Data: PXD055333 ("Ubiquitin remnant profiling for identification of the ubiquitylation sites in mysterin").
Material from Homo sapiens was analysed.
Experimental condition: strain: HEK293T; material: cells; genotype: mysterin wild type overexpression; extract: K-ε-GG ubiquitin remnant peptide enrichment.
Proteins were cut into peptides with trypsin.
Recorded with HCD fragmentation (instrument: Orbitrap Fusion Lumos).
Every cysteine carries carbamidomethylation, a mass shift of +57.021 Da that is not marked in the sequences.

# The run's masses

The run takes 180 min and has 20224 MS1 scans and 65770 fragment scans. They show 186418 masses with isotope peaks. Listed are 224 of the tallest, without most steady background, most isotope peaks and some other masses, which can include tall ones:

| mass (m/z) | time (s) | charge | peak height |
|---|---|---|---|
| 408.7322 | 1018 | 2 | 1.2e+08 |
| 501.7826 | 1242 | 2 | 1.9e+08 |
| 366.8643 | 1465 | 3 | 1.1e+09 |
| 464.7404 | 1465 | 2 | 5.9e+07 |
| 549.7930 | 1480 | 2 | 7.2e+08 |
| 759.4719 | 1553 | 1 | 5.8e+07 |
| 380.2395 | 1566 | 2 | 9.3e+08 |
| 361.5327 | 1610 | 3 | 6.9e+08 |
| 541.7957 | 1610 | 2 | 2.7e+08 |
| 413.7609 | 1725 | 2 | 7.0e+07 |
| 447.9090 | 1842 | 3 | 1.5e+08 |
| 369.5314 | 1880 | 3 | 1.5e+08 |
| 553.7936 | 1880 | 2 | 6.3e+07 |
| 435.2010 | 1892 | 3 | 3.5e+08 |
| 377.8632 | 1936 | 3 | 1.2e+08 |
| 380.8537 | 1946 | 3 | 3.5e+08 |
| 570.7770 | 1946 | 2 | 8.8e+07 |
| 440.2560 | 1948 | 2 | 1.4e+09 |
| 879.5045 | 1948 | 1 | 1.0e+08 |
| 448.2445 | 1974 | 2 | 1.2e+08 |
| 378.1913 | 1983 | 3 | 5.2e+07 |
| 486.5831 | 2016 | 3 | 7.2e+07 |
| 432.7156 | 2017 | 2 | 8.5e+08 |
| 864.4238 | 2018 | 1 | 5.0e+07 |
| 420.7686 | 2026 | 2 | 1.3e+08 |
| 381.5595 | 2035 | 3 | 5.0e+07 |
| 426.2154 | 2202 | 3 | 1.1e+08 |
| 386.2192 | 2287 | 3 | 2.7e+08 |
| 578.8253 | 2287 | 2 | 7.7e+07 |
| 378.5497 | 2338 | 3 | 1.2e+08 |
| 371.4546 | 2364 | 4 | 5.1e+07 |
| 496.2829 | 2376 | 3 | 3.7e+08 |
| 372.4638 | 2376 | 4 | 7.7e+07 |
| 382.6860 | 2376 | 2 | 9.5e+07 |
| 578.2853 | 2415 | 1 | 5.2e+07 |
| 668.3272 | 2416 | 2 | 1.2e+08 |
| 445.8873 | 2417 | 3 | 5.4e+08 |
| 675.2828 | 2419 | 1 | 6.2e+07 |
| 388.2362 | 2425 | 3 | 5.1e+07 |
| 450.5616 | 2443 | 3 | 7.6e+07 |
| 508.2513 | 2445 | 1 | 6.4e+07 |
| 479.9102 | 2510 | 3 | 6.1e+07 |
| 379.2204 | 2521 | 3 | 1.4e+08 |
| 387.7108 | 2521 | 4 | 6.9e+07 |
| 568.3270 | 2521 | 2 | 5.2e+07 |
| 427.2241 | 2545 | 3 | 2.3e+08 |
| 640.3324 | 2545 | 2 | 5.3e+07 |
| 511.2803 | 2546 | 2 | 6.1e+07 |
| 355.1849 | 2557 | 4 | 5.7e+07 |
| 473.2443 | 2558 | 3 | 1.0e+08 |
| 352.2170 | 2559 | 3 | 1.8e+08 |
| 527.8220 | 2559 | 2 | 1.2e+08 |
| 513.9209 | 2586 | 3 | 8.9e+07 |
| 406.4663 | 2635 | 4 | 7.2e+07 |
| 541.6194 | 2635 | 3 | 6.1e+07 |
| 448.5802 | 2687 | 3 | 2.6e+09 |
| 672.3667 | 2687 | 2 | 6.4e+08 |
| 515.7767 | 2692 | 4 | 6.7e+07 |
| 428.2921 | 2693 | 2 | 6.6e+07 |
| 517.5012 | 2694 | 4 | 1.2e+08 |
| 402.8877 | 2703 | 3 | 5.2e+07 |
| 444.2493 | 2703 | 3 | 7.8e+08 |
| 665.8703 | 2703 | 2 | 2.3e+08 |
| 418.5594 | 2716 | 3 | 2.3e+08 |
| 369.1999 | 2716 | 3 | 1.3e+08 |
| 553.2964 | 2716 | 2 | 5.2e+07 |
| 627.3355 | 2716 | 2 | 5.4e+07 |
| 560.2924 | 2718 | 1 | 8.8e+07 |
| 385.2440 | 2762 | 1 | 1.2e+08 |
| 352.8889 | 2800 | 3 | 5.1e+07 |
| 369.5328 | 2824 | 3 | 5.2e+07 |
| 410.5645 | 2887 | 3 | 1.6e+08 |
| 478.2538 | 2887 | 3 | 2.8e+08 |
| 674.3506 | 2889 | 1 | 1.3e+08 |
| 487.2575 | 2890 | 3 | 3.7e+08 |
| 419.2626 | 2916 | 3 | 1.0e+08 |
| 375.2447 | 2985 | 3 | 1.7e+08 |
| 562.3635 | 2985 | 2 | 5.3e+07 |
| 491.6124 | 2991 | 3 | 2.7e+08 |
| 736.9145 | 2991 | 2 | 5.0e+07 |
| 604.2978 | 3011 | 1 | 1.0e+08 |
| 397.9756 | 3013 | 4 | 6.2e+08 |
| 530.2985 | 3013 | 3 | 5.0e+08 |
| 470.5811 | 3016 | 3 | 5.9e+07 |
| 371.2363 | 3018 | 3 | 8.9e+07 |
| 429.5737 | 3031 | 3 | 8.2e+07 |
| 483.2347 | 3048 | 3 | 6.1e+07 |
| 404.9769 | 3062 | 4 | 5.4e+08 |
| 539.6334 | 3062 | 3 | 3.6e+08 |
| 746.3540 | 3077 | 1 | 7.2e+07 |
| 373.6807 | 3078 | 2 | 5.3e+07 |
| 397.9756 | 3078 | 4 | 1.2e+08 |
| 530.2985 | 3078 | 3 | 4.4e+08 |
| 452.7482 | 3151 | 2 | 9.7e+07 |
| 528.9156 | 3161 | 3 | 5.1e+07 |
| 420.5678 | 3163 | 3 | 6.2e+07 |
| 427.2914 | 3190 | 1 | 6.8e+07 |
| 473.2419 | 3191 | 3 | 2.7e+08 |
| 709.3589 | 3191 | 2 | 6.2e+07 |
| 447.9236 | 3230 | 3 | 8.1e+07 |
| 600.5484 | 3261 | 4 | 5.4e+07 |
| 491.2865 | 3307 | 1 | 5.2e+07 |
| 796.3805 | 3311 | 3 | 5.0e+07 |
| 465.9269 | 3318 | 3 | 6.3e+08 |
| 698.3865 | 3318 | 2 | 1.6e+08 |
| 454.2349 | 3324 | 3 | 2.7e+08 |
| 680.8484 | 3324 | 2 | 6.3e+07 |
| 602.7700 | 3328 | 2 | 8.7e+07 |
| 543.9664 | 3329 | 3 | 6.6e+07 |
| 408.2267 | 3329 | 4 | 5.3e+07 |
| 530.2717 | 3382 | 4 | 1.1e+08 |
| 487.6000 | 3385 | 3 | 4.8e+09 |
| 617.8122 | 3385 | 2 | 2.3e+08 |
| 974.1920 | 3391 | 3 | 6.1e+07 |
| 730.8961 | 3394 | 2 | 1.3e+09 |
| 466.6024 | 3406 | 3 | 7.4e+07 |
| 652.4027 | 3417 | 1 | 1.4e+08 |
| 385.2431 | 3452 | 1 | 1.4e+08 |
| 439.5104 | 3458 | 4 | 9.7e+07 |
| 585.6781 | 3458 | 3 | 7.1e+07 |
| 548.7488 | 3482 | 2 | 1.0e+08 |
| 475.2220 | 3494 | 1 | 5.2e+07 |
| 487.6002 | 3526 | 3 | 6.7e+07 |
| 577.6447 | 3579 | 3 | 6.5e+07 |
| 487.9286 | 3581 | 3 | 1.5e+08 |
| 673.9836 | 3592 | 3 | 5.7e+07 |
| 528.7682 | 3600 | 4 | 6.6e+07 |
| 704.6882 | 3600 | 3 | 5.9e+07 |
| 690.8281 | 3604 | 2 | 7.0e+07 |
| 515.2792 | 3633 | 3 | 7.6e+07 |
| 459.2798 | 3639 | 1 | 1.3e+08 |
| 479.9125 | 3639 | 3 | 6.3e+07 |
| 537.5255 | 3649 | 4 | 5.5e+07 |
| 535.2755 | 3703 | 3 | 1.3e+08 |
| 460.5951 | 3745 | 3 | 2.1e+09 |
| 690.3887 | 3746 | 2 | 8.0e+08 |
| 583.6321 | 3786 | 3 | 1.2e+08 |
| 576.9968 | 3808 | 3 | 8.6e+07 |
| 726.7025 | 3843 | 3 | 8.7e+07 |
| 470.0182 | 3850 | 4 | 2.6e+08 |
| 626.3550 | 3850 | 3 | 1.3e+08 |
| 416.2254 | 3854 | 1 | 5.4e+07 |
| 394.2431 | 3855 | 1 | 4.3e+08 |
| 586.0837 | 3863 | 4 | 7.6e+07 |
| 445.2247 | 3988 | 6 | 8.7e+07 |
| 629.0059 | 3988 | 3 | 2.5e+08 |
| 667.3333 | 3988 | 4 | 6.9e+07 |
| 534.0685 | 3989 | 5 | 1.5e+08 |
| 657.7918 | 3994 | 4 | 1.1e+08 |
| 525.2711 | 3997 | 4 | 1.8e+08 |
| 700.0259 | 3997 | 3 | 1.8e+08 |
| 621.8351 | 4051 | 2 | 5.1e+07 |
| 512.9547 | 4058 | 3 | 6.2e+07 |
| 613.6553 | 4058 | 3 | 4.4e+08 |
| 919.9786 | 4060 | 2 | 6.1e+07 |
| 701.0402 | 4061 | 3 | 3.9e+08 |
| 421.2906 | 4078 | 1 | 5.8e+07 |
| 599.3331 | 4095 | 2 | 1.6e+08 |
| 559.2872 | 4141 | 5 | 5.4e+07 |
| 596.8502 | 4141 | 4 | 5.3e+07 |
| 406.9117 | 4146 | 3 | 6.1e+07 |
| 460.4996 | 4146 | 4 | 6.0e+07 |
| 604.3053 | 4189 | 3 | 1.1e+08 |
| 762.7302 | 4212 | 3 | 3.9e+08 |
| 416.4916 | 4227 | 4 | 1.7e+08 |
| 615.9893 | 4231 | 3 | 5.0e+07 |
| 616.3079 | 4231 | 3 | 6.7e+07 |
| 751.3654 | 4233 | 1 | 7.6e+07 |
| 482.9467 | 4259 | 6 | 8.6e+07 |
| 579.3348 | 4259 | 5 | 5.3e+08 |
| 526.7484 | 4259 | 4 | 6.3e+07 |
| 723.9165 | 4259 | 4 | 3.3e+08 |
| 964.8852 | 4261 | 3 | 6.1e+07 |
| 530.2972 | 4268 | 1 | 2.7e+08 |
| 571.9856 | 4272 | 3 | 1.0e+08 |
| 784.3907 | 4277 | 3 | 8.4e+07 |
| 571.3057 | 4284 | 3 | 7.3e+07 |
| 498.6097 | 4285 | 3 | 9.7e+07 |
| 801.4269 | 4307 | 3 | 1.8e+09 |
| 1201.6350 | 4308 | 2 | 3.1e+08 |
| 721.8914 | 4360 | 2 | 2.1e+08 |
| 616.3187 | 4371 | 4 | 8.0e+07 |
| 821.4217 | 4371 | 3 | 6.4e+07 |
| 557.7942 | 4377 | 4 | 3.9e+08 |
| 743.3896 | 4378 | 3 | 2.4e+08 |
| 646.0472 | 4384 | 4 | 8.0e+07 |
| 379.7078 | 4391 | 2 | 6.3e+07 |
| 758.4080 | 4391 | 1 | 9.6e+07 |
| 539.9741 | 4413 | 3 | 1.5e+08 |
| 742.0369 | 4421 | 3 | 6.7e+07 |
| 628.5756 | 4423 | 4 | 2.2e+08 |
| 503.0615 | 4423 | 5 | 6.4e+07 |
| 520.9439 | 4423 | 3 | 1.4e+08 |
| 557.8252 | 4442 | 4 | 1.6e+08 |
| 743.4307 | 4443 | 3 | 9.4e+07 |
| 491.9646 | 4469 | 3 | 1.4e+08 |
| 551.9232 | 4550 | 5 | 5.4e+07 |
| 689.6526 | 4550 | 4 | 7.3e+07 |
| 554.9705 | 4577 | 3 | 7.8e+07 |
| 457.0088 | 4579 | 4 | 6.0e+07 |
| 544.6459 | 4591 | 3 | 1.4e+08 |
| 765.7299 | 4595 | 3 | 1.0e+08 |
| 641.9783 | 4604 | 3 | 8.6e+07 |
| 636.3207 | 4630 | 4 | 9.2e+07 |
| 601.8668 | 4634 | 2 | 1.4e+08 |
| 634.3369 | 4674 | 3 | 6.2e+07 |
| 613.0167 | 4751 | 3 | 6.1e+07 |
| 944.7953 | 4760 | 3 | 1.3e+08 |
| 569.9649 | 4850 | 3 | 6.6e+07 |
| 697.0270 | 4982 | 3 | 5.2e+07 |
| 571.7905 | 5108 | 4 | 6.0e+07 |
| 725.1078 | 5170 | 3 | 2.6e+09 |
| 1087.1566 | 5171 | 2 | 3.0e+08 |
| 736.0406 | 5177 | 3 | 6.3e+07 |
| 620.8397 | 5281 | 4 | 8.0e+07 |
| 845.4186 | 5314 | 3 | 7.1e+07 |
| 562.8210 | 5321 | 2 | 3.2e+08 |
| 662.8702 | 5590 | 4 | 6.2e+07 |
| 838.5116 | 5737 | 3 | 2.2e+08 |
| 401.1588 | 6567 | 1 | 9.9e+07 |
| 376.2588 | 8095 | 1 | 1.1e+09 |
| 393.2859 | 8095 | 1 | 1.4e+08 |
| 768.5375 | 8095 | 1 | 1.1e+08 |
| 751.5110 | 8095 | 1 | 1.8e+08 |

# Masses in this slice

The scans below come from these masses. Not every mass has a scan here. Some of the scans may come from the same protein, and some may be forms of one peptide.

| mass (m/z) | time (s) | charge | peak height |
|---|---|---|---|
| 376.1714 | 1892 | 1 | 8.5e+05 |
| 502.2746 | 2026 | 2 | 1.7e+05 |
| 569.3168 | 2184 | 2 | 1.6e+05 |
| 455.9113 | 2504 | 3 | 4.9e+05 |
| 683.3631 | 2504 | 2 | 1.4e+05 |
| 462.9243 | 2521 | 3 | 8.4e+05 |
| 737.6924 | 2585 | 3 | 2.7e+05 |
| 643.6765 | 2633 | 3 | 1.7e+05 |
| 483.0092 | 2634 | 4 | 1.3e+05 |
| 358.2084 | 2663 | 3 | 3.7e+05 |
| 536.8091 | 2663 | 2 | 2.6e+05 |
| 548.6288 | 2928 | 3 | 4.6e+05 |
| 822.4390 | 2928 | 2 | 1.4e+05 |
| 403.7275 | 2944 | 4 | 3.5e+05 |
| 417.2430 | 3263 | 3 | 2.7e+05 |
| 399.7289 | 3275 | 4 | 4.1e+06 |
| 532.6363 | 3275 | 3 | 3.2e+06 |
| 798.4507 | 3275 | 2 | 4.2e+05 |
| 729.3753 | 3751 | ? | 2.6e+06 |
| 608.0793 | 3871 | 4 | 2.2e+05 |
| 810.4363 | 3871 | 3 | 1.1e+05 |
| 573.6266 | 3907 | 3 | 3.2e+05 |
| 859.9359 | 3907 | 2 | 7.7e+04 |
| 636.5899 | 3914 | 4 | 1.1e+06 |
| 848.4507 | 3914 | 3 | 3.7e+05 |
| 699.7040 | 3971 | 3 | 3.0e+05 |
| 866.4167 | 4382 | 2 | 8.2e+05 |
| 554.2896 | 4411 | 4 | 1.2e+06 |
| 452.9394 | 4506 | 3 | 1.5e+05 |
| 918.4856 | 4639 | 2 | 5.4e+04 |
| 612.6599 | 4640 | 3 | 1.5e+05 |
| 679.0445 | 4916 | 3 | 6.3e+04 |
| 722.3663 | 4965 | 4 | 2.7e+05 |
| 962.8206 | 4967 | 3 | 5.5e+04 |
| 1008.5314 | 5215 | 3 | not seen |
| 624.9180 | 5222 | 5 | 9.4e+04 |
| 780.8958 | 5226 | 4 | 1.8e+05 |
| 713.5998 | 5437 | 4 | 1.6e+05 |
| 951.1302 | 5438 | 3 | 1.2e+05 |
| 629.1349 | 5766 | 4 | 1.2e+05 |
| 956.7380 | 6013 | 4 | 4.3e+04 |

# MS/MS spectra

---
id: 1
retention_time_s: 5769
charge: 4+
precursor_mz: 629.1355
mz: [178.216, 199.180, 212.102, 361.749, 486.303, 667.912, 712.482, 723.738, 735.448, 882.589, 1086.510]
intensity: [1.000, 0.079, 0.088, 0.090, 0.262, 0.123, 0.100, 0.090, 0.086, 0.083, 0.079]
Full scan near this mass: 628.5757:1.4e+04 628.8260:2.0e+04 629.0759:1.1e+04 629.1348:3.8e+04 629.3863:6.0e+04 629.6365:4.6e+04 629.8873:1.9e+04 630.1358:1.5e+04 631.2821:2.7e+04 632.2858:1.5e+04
Proposed peptide: LLGGVTIAQGGVLPNIQAVLLPK(gg)K (uncertain, 50%); LLGGVTIAQGGVLPNIQAVLLPKK(gg) (outside chance, 5%)
Same sequence; the site is what is uncertain.
Source protein: Histone H2AX (H2AX, P16104) (or a close relative), if the peptide is right
Matched peaks (first sequence):
486.30: y3
667.91: y11++
712.48: y5
882.59: y7
199.18: a2

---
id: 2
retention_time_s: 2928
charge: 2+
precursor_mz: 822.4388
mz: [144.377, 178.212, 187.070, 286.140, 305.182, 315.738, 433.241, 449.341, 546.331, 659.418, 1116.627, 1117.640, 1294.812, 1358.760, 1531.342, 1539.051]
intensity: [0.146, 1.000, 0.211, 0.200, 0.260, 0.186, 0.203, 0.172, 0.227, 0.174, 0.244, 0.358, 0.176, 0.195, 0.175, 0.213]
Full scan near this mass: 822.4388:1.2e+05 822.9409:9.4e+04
Proposed peptide: DAVNQNTK(gg)LLQSAK (secure, 99%)
Source protein: Eukaryotic elongation factor 2 kinase (EEF2K, O00418)
Matched peaks:
305.18: y3
1116.63: y9
546.33: y5
187.07: b2
433.24: y4
286.14: b3
1358.76: y11
659.42: y6

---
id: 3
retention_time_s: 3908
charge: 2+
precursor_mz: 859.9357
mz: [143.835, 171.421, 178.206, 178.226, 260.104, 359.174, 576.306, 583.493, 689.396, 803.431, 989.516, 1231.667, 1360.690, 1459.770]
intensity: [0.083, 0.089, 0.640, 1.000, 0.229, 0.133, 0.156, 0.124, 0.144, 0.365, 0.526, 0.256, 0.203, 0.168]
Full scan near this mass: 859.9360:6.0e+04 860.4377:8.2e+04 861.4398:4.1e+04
Proposed peptide: VCVEK(gg)WNLLNSSR (secure, 99%)
Source protein: Eukaryotic elongation factor 2 kinase (EEF2K, O00418)
Matched peaks:
989.52: y8
803.43: y7
1231.67: y9
260.10: b2
1360.69: y10
1459.77: y11
576.31: y5
689.40: y6
359.17: b3

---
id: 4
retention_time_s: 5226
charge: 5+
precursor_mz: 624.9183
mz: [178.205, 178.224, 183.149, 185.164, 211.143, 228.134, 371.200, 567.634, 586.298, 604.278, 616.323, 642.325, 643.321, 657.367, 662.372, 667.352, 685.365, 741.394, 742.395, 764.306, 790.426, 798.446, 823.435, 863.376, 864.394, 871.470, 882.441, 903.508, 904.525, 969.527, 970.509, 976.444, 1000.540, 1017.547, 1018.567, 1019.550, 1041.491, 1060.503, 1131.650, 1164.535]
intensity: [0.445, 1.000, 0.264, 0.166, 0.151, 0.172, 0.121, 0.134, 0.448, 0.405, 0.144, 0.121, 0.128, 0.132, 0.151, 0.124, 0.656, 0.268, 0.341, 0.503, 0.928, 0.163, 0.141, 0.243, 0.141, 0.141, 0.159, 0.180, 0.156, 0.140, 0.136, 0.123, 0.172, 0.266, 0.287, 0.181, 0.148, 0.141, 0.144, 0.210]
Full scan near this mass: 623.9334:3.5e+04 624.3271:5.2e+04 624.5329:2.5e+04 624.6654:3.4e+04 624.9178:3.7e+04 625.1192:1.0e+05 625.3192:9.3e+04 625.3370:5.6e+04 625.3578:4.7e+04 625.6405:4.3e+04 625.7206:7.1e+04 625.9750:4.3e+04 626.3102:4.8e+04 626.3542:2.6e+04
Proposed peptide: LRNDSVIVDTFHGLFK(gg)STLVCPECAK (probable, 90%)
Source protein: Ubiquitin carboxyl-terminal hydrolase 4 (USP4, Q13107)
Matched peaks:
685.37: b6
764.31: y6
586.30: b5
604.28: y5
863.38: y7
1164.54: y10
798.45: b7
970.51: b16-NH3++
657.37: a6
667.35: b6-H2O
976.44: y8

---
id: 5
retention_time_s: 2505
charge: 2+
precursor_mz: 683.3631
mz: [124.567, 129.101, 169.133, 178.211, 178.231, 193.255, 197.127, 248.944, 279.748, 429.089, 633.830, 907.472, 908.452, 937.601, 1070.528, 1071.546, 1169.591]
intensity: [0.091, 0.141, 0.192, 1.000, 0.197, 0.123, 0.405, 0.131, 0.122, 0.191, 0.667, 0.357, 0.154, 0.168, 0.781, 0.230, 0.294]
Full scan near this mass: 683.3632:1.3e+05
Proposed peptide: VPVYCTK(gg)TGVK (probable, 85%)
Source protein: Phosphoacetylglucosamine mutase (PGM3, O95394)
Matched peaks:
1070.53: y8
633.83: y10++
197.13: b2
907.47: y7
1169.59: y9
169.13: a2
129.10: y1-H2O

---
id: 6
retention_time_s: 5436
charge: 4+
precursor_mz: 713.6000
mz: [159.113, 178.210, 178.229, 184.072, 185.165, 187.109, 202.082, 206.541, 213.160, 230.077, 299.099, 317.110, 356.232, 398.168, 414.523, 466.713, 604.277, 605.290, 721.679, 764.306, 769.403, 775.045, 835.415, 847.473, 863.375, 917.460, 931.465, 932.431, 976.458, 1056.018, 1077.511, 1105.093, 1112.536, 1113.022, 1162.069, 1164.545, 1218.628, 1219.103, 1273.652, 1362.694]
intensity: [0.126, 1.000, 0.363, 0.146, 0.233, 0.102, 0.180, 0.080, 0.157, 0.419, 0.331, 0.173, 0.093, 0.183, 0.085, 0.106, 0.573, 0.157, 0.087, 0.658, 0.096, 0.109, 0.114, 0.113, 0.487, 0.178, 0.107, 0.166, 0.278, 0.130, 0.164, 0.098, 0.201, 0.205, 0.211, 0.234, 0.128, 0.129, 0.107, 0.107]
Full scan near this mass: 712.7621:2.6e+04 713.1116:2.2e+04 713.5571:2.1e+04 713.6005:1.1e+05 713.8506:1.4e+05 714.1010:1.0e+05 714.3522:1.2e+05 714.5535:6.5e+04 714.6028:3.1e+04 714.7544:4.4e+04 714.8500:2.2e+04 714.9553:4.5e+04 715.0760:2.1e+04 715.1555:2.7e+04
Against scan 4, the neutral mass is about 269.18 Da lighter. Recurring here: scan 4's y5, y6, y7, y8 and y10. Moved by the same mass: that scan's b5 to 317.11 (b3 here).
Proposed peptide: NDSVIVDTFHGLFK(gg)STLVCPECAK (probable, 90%)
Source protein: Ubiquitin carboxyl-terminal hydrolase 4 (USP4, Q13107)
Matched peaks:
764.31: y6
604.28: y5
863.38: y7
230.08: b2
299.10: b3-H2O
976.46: y8
1164.55: y10
185.17: VI-CO internal
1162.07: y19++
1112.54: y18++
398.17: b4-H2O
202.08: a2
317.11: b3
1077.51: y9
213.16: VI internal
1218.63: y20++
159.11: SV-CO internal
835.42: b14-H2O++
775.05: y19+++
187.11: SV internal

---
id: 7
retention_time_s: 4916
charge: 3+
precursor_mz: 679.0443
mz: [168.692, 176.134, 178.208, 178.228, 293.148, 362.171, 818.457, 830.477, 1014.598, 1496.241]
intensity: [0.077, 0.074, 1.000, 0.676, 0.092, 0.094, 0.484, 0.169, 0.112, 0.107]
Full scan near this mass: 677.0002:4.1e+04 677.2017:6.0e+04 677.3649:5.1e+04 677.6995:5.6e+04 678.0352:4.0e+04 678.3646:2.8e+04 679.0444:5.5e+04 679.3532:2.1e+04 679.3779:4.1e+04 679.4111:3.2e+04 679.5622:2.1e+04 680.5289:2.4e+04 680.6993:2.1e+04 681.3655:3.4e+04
Proposed peptide: QAVTPPGLQEAINDLVK(gg)K (uncertain, 55%); QAVTPPGLQEAINDLVKK(gg) (outside chance, 5%)
Same sequence; the site is what is uncertain.
Source protein: Phosphoacetylglucosamine mutase (PGM3, O95394), if the peptide is right
Matched peaks (first sequence):
818.46: y14++
830.48: y6
1014.60: y8

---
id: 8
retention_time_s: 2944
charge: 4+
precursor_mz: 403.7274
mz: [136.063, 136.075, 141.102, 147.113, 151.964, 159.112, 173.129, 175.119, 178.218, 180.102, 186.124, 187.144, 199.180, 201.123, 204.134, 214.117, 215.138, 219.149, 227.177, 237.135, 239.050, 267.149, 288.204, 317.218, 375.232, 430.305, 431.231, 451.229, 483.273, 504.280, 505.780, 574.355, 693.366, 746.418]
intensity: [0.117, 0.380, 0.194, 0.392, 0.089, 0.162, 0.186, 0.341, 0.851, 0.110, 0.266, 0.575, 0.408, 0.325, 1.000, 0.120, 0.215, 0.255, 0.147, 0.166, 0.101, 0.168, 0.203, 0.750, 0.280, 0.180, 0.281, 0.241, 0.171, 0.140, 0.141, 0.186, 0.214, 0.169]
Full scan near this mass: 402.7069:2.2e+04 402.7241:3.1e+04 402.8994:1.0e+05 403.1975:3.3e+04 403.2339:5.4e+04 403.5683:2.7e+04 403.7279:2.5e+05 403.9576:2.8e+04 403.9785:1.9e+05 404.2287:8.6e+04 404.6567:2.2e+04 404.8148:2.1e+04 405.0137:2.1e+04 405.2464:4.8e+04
Proposed peptide: LLM(ox)HGK(gg)EVGSIIGK (probable, 90%)
Source protein: Poly(rC)-binding protein 2 (PCBP2, Q15366) (or a close relative)
Matched peaks:
204.13: y2
317.22: y3
199.18: a2
147.11: y1
186.12: y2-H2O
693.37: y12++
574.36: y6
430.31: y4
159.11: y3++
227.18: b2

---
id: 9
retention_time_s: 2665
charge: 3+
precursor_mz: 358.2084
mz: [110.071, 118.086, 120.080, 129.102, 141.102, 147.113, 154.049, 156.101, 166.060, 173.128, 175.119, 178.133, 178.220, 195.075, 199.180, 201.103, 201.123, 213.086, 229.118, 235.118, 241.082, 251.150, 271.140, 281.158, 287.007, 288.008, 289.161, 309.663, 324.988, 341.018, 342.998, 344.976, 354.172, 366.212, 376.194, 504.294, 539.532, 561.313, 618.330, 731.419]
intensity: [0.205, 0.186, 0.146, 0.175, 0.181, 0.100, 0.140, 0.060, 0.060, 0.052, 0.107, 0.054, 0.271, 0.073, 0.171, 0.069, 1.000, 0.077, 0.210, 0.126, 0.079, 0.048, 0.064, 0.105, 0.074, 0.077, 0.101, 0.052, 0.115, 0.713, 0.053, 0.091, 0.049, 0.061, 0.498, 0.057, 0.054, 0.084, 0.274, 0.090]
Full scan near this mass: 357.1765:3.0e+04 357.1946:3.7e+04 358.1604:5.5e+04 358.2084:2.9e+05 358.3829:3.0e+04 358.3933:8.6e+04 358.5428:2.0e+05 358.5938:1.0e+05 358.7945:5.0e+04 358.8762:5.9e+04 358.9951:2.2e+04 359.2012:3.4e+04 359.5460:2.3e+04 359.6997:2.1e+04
Proposed peptide: DILLK(gg)SGGR (secure, 99%)
Source protein: Ras-related protein Rab-13 (RAB13, P51153)
Matched peaks:
201.12: a2
376.19: y4
618.33: y5
229.12: b2
175.12: y1
289.16: y3
731.42: y6
366.21: y6++

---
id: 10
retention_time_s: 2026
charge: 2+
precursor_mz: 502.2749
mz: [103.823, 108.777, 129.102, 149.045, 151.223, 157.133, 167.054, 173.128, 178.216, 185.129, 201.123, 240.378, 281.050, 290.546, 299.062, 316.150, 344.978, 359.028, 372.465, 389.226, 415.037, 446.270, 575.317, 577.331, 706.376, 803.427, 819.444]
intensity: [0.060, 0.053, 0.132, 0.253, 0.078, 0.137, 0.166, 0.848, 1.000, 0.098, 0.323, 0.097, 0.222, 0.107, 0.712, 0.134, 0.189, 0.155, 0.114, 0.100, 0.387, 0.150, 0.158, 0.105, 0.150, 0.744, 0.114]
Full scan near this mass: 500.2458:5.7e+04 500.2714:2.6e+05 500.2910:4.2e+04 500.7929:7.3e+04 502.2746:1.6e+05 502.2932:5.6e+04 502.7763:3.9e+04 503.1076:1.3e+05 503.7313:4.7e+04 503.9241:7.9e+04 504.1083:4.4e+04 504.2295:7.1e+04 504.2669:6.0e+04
Proposed peptide: TVDIEGK(gg)K (probable, 95%)
Source protein: Ras-related protein Rab-13 (RAB13, P51153)
Matched peaks:
173.13: a2
803.43: y6
201.12: b2
575.32: y4
446.27: y3
316.15: b3
129.10: y1-H2O

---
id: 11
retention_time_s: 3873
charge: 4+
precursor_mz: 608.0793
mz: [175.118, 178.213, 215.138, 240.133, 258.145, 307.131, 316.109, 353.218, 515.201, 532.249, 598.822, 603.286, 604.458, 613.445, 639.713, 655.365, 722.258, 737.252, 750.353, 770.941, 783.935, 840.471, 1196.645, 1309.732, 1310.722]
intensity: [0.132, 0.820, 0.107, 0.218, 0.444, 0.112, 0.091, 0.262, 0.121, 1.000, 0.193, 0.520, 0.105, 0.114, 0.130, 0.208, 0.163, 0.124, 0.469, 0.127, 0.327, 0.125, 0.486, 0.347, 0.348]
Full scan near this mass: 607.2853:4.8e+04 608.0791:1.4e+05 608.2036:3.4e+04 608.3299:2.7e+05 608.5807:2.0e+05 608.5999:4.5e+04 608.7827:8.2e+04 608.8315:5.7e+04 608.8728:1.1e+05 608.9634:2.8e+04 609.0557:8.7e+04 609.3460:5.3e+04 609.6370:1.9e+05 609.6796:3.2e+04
Proposed peptide: GVTIPYRPKPSSSPVIFAGGQDR (probable, 90%)
Source protein: Poly(rC)-binding protein 2 (PCBP2, Q15366)
Matched peaks:
532.25: y5
603.29: y6
750.35: y7
258.15: b3
783.94: b15++
353.22: b4-H2O
240.13: b3-H2O
175.12: y1
840.47: b16++
215.14: TI internal

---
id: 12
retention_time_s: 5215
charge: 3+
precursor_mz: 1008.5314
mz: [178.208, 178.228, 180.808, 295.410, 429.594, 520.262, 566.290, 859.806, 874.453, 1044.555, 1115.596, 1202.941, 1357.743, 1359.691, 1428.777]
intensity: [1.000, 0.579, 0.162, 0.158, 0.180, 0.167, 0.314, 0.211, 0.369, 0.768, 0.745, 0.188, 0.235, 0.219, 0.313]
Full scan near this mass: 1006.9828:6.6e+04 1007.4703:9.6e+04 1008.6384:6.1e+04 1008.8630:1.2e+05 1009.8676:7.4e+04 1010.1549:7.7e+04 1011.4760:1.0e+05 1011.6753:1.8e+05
Proposed peptide: SVLHEVMEQQTLSIAK(gg)AGIICQLNAR (uncertain, 60%)
Source protein: DNA replication licensing factor MCM4 (MCM4, P33991), if the peptide is right
Matched peaks:
1044.56: y9
1115.60: y10
874.45: y7
566.29: b5
1428.78: y12
1357.74: y11

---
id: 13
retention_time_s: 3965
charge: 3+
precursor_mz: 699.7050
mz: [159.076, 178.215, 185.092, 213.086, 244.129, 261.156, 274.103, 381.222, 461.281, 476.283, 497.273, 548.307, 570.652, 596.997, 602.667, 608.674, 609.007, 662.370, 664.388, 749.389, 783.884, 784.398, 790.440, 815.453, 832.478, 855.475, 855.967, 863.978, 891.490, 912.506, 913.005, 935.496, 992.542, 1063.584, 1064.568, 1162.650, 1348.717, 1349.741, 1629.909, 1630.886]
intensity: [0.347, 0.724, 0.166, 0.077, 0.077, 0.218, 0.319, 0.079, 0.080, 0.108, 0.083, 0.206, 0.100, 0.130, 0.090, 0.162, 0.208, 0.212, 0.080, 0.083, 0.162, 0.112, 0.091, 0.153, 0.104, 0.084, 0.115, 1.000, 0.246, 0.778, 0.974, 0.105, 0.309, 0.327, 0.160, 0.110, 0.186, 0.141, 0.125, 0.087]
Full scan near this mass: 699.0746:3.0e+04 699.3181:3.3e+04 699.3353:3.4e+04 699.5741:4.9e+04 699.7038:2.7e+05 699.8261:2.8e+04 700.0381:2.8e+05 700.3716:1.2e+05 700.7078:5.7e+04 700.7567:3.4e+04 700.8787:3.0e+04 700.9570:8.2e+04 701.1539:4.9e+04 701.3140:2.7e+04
Proposed peptide: SADPPPAIWVATTK(gg)STVNK (secure, 99%)
Source protein: WD repeat-containing protein 48 (WDR48, Q8TAF3)
Matched peaks:
863.98: y15++
913.01: y16++ isotope
912.51: y16++
159.08: b2
1063.58: y9
274.10: b3
992.54: y8
891.49: y7
261.16: y2
662.37: PPPAIW internal
609.01: y16+++ isotope
548.31: y5
1348.72: y11
185.09: DP-CO internal
608.67: y16+++
815.45: y14++
1629.91: y14
1162.65: y10
790.44: y6
855.48: y15-NH3++
749.39: b8
664.39: PPAIWV internal
461.28: y4
244.13: y2-NH3
213.09: DP internal

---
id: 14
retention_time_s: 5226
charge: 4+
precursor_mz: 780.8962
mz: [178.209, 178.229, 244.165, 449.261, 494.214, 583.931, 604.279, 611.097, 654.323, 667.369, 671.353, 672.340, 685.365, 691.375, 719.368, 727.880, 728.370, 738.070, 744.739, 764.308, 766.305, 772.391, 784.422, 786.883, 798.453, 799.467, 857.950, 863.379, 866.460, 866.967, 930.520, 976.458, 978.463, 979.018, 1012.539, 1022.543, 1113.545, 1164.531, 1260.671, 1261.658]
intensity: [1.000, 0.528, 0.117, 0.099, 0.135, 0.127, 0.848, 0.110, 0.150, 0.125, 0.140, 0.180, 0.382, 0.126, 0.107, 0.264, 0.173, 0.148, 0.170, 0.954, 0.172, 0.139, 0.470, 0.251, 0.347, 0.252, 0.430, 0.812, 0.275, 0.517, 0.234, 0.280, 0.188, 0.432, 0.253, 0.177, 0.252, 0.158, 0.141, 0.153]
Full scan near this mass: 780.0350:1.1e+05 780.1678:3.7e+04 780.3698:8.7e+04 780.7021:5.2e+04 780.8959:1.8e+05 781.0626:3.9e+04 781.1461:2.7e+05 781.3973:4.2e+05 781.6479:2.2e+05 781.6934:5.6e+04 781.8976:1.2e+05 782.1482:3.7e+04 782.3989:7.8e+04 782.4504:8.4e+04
Same neutral mass as scan 4, in a different charge state and at about the same time. Shared peaks include that scan's b6, b7, y5, y6, y7, y8 and y10.
Proposed peptide: LRNDSVIVDTFHGLFK(gg)STLVCPECAK (secure, 99%)
Source protein: Ubiquitin carboxyl-terminal hydrolase 4 (USP4, Q13107)
Matched peaks:
764.31: y6
604.28: y5
863.38: y7
784.42: b14++
979.02: b16++
857.95: b15++
685.37: b6
798.45: b7
976.46: y8
727.88: b13++
1012.54: b9
1022.54: b17++
1164.53: y10
1260.67: b11
719.37: b13-NH3++
449.26: b8++

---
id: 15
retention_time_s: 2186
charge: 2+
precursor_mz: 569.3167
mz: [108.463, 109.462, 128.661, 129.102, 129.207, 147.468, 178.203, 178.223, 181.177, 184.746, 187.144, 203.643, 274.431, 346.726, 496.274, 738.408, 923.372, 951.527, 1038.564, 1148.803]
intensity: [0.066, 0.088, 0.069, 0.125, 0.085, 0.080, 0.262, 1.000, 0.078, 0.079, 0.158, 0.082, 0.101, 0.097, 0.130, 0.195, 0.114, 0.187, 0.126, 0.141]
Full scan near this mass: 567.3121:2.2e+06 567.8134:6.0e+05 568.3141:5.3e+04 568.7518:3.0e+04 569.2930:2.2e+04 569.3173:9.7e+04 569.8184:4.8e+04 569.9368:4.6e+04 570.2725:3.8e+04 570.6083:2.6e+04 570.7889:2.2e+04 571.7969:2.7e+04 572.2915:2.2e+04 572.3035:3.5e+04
Proposed peptide: VSNVK(gg)SVYK (secure, 99%)
Source protein: DNA replication licensing factor MCM4 (MCM4, P33991)
Matched peaks:
738.41: y5
951.53: y7
496.27: y4
1038.56: y8
129.10: y1-H2O

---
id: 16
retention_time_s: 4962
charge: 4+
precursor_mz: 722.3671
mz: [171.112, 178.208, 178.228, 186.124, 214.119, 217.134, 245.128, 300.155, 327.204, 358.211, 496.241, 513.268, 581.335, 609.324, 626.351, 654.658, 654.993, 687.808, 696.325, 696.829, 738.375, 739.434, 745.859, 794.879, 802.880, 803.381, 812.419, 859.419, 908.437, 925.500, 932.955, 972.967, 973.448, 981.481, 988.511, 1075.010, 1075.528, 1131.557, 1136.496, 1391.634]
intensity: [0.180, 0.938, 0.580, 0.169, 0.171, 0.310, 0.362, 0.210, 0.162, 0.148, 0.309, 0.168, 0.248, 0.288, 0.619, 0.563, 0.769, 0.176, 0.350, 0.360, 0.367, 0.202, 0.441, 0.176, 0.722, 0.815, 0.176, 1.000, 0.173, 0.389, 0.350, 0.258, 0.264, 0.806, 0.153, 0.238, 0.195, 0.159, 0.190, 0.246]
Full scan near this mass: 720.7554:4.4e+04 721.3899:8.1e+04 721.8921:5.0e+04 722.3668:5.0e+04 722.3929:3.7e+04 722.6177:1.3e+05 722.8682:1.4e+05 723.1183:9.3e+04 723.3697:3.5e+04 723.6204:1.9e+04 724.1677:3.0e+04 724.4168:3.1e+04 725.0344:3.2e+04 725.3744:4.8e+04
Proposed peptide: LGEINVIGEPFLNVNCEHIK(gg)SFDK (secure, 98%)
Source protein: DNA replication licensing factor MCM4 (MCM4, P33991)
Matched peaks:
859.42: y13++
803.38: y12++ isotope
981.48: y15++
654.99: y15+++ isotope
802.88: y12++
626.35: b6
654.66: y15+++
745.86: y11++
925.50: b9
738.38: y5
245.13: PF internal
696.83: y10++ isotope
696.33: y10++
932.96: y14++
217.13: PF-CO internal
496.24: y4
609.32: b6-NH3
972.97: y15-NH3++
1391.63: y10
300.16: b3
739.43: b7
171.11: b2
687.81: y10-NH3++
214.12: NV internal
186.12: NV-CO internal
327.20: INV internal
988.51: y7
358.21: PFL internal

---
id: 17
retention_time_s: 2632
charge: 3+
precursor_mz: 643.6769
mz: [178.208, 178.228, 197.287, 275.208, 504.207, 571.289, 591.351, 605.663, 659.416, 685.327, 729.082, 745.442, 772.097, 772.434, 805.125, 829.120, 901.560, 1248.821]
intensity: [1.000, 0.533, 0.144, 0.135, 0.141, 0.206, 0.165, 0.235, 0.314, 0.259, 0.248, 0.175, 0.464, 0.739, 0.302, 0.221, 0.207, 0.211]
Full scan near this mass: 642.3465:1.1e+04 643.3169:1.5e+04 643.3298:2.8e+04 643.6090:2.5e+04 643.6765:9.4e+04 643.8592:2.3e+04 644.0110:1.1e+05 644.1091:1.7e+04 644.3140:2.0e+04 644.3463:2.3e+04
Proposed peptide: ERDAVNQNTK(gg)LLQSAK (probable, 90%)
Source protein: Eukaryotic elongation factor 2 kinase (EEF2K, O00418)
Matched peaks:
659.42: y6
685.33: b6
901.56: y7
571.29: b5

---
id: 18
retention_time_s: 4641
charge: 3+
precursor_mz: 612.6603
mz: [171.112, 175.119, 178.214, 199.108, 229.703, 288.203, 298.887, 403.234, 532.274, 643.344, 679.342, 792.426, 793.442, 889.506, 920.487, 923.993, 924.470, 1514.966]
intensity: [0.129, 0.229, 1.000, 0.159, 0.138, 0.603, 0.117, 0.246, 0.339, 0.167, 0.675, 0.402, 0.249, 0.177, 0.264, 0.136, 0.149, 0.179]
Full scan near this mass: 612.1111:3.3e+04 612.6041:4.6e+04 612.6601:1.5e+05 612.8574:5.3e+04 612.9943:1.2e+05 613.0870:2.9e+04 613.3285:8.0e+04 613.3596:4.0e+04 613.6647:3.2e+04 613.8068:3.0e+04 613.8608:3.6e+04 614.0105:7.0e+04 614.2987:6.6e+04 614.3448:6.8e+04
Proposed peptide: TPALK(gg)YQQLFEDIR (secure, 99%)
Source protein: DNA replication licensing factor MCM4 (MCM4, P33991)
Matched peaks:
679.34: y5
288.20: y2
792.43: y6
532.27: y4
920.49: y7
403.23: y3
175.12: y1
199.11: b2
171.11: a2

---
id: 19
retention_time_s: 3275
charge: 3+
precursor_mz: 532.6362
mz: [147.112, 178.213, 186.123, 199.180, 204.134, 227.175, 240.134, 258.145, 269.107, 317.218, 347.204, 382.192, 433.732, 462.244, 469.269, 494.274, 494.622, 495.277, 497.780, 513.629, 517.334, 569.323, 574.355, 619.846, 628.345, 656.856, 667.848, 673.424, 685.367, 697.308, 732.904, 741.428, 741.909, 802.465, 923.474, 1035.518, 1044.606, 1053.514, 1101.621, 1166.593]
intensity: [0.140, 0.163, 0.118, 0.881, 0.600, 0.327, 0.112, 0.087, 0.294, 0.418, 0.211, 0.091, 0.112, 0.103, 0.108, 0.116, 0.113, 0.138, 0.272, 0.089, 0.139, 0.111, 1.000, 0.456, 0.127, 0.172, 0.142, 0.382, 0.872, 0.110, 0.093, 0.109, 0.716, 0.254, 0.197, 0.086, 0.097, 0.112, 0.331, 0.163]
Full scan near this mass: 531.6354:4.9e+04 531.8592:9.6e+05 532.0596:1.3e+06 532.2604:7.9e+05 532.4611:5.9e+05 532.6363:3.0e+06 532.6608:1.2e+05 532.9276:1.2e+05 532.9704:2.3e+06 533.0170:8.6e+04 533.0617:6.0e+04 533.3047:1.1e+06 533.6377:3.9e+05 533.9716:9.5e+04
Relative to scan 8, this peptide measures about 15.99 Da lighter. Recurring here: scan 8's b2, y1, y2, y3 and y6. Shifted by that mass, divided by the ion's charge: that scan's y12++ to 685.37.
Proposed peptide: LLMHGK(gg)EVGSIIGK (secure, 99%)
Source protein: Poly(rC)-binding protein 2 (PCBP2, Q15366) (or a close relative)
Matched peaks:
574.36: y6
199.18: a2
685.37: y12++
741.91: y13++
204.13: y2
619.85: y11++
317.22: y3
673.42: y7
1101.62: y10
227.18: b2
269.11: MH internal
802.47: y8
923.47: b7
1166.59: b10
147.11: y1
517.33: y5
495.28: b4
186.12: y2-H2O
240.13: GSI-H2O internal
462.24: b7++
1044.61: y9
732.90: y13-H2O++
382.19: LMH internal
258.15: GSI internal

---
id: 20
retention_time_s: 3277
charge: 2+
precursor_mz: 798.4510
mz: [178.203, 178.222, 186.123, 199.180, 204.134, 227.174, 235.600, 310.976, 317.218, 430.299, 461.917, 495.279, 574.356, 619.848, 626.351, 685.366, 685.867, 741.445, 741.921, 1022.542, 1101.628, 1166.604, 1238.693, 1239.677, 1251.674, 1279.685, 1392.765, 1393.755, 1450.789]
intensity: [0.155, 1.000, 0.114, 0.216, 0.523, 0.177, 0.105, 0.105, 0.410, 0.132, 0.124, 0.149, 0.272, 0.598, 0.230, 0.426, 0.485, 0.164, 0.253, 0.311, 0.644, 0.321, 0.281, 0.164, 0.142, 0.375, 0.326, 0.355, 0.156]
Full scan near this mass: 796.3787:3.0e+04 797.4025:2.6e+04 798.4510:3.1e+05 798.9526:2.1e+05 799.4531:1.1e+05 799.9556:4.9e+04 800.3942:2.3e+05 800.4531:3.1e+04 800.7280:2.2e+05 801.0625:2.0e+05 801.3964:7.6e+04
Same neutral mass as scan 19, in a different charge state and at about the same time. Shared peaks include that scan's b10, y2, y3, y6, y10, y11++, y12++ and y13++.
Proposed peptide: LLMHGK(gg)EVGSIIGK (secure, 99%)
Source protein: Poly(rC)-binding protein 2 (PCBP2, Q15366) (or a close relative)
Matched peaks:
1101.63: y10
619.85: y11++
204.13: y2
685.87: y12++ isotope
685.37: y12++
317.22: y3
1279.69: b11
1392.77: b12
1166.60: b10
1022.54: b8
1238.69: y11
574.36: y6
741.92: y13++
199.18: a2
227.17: b2
495.28: b4
430.30: y4
186.12: y2-H2O

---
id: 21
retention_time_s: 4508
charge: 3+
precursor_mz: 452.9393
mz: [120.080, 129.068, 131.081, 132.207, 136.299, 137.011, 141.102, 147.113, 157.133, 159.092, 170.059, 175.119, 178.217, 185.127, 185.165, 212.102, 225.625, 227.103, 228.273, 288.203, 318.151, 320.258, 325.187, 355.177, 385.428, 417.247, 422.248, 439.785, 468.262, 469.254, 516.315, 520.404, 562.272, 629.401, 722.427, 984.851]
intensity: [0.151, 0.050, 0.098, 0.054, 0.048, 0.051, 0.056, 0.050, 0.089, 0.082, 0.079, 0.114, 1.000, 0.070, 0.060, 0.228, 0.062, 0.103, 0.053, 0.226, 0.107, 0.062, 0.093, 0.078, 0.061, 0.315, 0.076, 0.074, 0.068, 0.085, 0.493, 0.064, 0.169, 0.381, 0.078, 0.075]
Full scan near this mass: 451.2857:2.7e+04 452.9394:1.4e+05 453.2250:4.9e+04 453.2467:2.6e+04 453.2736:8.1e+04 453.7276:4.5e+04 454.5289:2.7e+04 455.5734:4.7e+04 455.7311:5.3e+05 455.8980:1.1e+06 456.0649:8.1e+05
Proposed peptide: QMLLK(gg)LVELR (secure, 99%)
Source protein: Polyadenylate-binding protein-interacting protein 1 (PAIP1, Q9H074)
Matched peaks:
516.32: y4
629.40: y5
417.25: y3
288.20: y2
175.12: y1
469.25: b4-NH3
355.18: b3-H2O
468.26: b4-H2O

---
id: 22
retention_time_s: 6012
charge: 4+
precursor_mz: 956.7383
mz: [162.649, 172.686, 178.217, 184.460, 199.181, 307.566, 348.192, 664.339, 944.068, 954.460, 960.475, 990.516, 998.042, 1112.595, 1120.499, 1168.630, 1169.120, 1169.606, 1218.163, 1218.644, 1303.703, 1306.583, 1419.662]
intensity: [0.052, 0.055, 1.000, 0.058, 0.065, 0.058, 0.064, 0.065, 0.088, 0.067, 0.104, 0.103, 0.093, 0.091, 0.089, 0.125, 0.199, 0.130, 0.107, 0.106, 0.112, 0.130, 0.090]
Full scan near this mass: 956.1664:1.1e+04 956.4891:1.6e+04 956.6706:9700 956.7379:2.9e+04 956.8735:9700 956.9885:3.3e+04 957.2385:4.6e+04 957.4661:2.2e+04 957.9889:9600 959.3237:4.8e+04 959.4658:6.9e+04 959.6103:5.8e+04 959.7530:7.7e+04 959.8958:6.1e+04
Proposed peptide: no reliable match

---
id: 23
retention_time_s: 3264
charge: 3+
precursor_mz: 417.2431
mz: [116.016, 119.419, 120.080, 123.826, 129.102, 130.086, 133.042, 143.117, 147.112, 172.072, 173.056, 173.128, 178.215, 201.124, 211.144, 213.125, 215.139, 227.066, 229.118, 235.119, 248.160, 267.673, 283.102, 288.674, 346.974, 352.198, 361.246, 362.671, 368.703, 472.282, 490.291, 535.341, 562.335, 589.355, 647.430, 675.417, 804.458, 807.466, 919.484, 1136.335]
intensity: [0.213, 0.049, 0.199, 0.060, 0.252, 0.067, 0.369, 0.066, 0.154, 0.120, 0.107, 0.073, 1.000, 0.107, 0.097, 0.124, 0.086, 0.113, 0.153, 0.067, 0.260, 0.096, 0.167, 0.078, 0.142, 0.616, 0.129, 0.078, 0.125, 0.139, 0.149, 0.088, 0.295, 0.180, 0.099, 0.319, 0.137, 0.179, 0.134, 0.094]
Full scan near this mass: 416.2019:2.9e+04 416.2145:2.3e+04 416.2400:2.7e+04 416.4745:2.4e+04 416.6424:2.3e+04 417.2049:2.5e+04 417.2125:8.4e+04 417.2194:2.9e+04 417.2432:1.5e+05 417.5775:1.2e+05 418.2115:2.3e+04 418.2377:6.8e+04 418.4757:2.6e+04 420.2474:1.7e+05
Proposed peptide: LSK(gg)AFVELTK (secure, 99%)
Source protein: Phosphoacetylglucosamine mutase (PGM3, O95394)
Matched peaks:
248.16: y2
129.10: y1-H2O
120.08: F immonium
589.36: y5
807.47: y7
147.11: y1
490.29: y4
472.28: y4-H2O
361.25: y3
213.13: b3-H2O++
201.12: b2
173.13: a2
130.09: y1-NH3

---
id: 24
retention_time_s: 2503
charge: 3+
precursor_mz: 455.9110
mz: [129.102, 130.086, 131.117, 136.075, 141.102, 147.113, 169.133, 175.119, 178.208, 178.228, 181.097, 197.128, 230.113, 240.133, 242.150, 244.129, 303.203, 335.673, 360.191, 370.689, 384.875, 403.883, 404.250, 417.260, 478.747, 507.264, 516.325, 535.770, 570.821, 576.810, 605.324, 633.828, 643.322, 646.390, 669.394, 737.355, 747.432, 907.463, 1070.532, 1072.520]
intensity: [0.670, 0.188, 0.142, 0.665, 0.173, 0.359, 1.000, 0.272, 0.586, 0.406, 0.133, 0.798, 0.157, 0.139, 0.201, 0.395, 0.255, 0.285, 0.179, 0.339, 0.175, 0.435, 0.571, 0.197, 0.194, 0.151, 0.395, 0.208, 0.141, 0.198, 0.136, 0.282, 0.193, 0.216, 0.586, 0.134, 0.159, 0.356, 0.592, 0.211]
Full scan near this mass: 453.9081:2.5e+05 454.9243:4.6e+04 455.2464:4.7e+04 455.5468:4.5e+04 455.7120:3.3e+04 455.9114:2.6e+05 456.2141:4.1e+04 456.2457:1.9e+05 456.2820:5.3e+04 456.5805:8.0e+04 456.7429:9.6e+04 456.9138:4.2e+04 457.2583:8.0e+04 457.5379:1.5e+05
Same neutral mass as scan 5, at another charge and at about the same time. Recurring here: that scan's b2, y7, y8 and y10++.
Proposed peptide: VPVYCTK(gg)TGVK (secure, 99%)
Source protein: Phosphoacetylglucosamine mutase (PGM3, O95394)
Matched peaks:
169.13: a2
197.13: b2
129.10: y1-H2O
136.08: Y immonium
1070.53: y8
404.25: y4
147.11: y1
907.46: y7
633.83: y10++
303.20: y3
646.39: y5
535.77: y8++
130.09: y1-NH3
360.19: PVY internal
747.43: y6

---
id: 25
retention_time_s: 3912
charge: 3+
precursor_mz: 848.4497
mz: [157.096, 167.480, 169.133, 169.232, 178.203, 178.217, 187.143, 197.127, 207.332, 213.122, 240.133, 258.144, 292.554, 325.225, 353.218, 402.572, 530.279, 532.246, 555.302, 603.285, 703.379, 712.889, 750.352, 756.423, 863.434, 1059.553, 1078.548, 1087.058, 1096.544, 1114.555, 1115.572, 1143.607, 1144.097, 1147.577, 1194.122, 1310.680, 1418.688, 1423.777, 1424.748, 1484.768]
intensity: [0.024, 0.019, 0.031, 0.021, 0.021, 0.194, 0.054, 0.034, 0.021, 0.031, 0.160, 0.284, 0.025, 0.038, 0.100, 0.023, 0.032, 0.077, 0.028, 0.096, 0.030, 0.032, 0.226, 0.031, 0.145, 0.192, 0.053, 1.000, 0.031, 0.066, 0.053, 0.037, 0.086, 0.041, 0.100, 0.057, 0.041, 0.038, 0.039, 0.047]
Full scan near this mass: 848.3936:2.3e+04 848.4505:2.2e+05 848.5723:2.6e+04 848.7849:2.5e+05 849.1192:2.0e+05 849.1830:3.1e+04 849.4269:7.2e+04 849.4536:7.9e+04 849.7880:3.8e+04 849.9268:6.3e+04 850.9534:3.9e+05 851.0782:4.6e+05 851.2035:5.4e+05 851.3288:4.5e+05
Against scan 11, the neutral mass is about 114.04 Da heavier. Shared peaks include that scan's b3, y5, y6 and y7.
Proposed peptide: GVTIPYRPK(gg)PSSSPVIFAGGQDR (probable, 90%)
Source protein: Poly(rC)-binding protein 2 (PCBP2, Q15366)
Matched peaks:
1087.06: y19++
258.14: b3
750.35: y7
1059.55: y10
240.13: b3-H2O
863.43: y8
353.22: b4-H2O
1194.12: y21++
603.29: y6
532.25: y5
1078.55: y19-NH3++
1484.77: b13
1143.61: y20++
197.13: PV internal
530.28: y10++
169.13: PV-CO internal
555.30: b9-NH3++
157.10: b2

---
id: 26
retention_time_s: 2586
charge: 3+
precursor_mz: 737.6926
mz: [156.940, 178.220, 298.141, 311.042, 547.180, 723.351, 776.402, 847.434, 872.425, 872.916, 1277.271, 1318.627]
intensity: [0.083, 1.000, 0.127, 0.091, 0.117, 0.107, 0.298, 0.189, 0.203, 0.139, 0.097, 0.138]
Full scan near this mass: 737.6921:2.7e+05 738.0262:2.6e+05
Proposed peptide: VAPAEPQEAPDSTAAGGSASK(gg)R (uncertain, 60%)
Source protein: Triokinase/FMN cyclase (TKFC, Q3LXA3), if the peptide is right
Matched peaks:
776.40: y7
872.43: y17++
847.43: y8
1318.63: y13
298.14: PAE internal

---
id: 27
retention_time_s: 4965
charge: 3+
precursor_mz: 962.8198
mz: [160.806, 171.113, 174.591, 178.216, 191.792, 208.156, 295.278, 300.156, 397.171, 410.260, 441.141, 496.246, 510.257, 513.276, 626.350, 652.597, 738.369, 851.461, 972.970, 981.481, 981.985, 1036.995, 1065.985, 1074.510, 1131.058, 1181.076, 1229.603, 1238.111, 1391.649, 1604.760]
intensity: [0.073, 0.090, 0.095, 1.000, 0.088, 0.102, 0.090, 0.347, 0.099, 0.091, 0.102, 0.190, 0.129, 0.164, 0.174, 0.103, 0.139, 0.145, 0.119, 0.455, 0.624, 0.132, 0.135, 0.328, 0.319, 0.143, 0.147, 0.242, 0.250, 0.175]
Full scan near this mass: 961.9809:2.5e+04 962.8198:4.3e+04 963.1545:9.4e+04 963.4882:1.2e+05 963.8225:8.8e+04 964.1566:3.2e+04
Same neutral mass as scan 16, in a different charge state and at about the same time. The peaks in common include that scan's b2, b3, b6, y4, y5, y10 and y15++.
Proposed peptide: LGEINVIGEPFLNVNCEHIK(gg)SFDK (probable, 90%)
Source protein: DNA replication licensing factor MCM4 (MCM4, P33991)
Matched peaks:
981.99: y15++ isotope
981.48: y15++
300.16: b3
1074.51: y17++
1131.06: y18++
1391.65: y10
496.25: y4
1604.76: y12
626.35: b6
851.46: y6
738.37: y5
1065.99: y17-NH3++
1037.00: y16-H2O++
510.26: b5-NH3
972.97: y15-NH3++
171.11: b2

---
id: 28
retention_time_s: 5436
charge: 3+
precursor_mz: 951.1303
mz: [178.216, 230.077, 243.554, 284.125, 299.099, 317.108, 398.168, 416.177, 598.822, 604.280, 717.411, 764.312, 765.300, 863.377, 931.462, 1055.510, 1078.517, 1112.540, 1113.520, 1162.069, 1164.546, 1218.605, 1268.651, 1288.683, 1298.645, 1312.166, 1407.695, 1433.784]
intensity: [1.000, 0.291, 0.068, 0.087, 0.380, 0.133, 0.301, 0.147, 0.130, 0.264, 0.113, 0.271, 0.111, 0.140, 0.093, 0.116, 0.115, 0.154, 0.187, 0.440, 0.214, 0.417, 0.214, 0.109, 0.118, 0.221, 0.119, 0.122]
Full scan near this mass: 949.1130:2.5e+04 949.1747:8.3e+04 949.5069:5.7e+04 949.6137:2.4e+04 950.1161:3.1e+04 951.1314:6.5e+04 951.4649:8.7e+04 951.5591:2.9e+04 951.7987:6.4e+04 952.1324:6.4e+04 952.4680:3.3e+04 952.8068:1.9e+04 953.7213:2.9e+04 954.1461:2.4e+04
The same neutral mass as scan 6, at another charge and at about the same time. Shared peaks include scan 6's b3, y5, y6, y7, y10, y18++, y19++ and y20++.
Proposed peptide: NDSVIVDTFHGLFK(gg)STLVCPECAK (probable, 90%)
Source protein: Ubiquitin carboxyl-terminal hydrolase 4 (USP4, Q13107)
Matched peaks:
1162.07: y19++
1218.61: y20++
299.10: b3-H2O
398.17: b4-H2O
230.08: b2
764.31: y6
604.28: y5
1164.55: y10
1112.54: y18++
416.18: b4
863.38: y7
317.11: b3
1298.65: b12

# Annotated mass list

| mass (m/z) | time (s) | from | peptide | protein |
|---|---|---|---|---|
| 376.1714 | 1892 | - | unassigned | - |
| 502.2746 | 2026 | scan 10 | TVDIEGK(gg)K | RAB13 |
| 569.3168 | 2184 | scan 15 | VSNVK(gg)SVYK | MCM4 |
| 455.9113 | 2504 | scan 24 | VPVYCTK(gg)TGVK | PGM3 |
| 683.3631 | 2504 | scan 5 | VPVYCTK(gg)TGVK | PGM3 |
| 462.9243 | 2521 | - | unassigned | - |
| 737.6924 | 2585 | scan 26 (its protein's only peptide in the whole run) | VAPAEPQEAPDSTAAGGSASK(gg)R (uncertain) | TKFC, if the peptide is right (rests on one peptide) |
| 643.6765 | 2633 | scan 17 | ERDAVNQNTK(gg)LLQSAK | EEF2K |
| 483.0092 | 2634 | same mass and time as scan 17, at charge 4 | ERDAVNQNTK(gg)LLQSAK | EEF2K |
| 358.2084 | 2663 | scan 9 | DILLK(gg)SGGR | RAB13 |
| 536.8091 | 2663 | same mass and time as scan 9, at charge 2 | DILLK(gg)SGGR | RAB13 |
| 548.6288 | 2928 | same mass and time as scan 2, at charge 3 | DAVNQNTK(gg)LLQSAK | EEF2K |
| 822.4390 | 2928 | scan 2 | DAVNQNTK(gg)LLQSAK | EEF2K |
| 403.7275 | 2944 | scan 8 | LLM(ox)HGK(gg)EVGSIIGK | PCBP2 (or a close relative) |
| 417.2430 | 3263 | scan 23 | LSK(gg)AFVELTK | PGM3 |
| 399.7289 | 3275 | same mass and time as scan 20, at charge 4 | LLMHGK(gg)EVGSIIGK | PCBP2 (or a close relative) |
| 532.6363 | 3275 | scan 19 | LLMHGK(gg)EVGSIIGK | PCBP2 (or a close relative) |
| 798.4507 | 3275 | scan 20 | LLMHGK(gg)EVGSIIGK | PCBP2 (or a close relative) |
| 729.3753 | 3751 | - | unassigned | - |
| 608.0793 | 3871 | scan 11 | GVTIPYRPKPSSSPVIFAGGQDR | PCBP2 |
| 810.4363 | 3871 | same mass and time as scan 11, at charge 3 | GVTIPYRPKPSSSPVIFAGGQDR | PCBP2 |
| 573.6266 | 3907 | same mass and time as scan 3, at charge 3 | VCVEK(gg)WNLLNSSR | EEF2K |
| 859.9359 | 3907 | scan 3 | VCVEK(gg)WNLLNSSR | EEF2K |
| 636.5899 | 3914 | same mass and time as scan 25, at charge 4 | GVTIPYRPK(gg)PSSSPVIFAGGQDR | PCBP2 |
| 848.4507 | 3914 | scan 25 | GVTIPYRPK(gg)PSSSPVIFAGGQDR | PCBP2 |
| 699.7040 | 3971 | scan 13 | SADPPPAIWVATTK(gg)STVNK | WDR48 |
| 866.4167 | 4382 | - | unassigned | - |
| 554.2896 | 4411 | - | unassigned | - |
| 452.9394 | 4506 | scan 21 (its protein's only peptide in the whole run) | QMLLK(gg)LVELR | PAIP1 (rests on one peptide) |
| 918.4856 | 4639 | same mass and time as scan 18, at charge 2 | TPALK(gg)YQQLFEDIR | MCM4 |
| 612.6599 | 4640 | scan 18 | TPALK(gg)YQQLFEDIR | MCM4 |
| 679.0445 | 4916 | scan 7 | QAVTPPGLQEAINDLVK(gg)K (uncertain) | PGM3, if the peptide is right |
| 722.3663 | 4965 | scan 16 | LGEINVIGEPFLNVNCEHIK(gg)SFDK | MCM4 |
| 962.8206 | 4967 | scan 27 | LGEINVIGEPFLNVNCEHIK(gg)SFDK | MCM4 |
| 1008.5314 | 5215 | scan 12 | SVLHEVMEQQTLSIAK(gg)AGIICQLNAR (uncertain) | MCM4, if the peptide is right |
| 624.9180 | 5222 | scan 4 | LRNDSVIVDTFHGLFK(gg)STLVCPECAK | USP4 |
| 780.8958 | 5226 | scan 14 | LRNDSVIVDTFHGLFK(gg)STLVCPECAK | USP4 |
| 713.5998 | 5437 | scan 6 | NDSVIVDTFHGLFK(gg)STLVCPECAK | USP4 |
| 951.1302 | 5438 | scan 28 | NDSVIVDTFHGLFK(gg)STLVCPECAK | USP4 |
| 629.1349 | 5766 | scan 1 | LLGGVTIAQGGVLPNIQAVLLPK(gg)K (uncertain) | H2AX (or a close relative), if the peptide is right |
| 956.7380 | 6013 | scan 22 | unassigned | - |

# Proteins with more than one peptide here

- Scans 2, 3 and 17: 3 peptides of Eukaryotic elongation factor 2 kinase (EEF2K, O00418). These scans cover residues 332-347 and 481-493 of its 725 residues.
- Scans 4, 6, 14 and 28: 2 peptides of Ubiquitin carboxyl-terminal hydrolase 4 (USP4, Q13107). These scans cover residues 441-466 of its 963 residues.
- Scans 5, 23 and 24: 2 peptides of Phosphoacetylglucosamine mutase (PGM3, O95394). These scans cover residues 187-196 and 344-354 of its 542 residues. Scan 7 may belong here too.
- Scans 8, 11, 19, 20 and 25: 2 peptides of Poly(rC)-binding protein 2 (PCBP2, Q15366). These scans cover residues 18-31 and 177-199 of its 365 residues. 1 of the peptides could also come from a close relative.
- Scans 9 and 10: 2 peptides of Ras-related protein Rab-13 (RAB13, P51153). These scans cover residues 49-56 and 168-176 of its 203 residues.
- Scans 15, 16, 18 and 27: 3 peptides of DNA replication licensing factor MCM4 (MCM4, P33991). These scans cover residues 197-220, 405-413 and 815-828 of its 863 residues. Scan 12 may belong here too.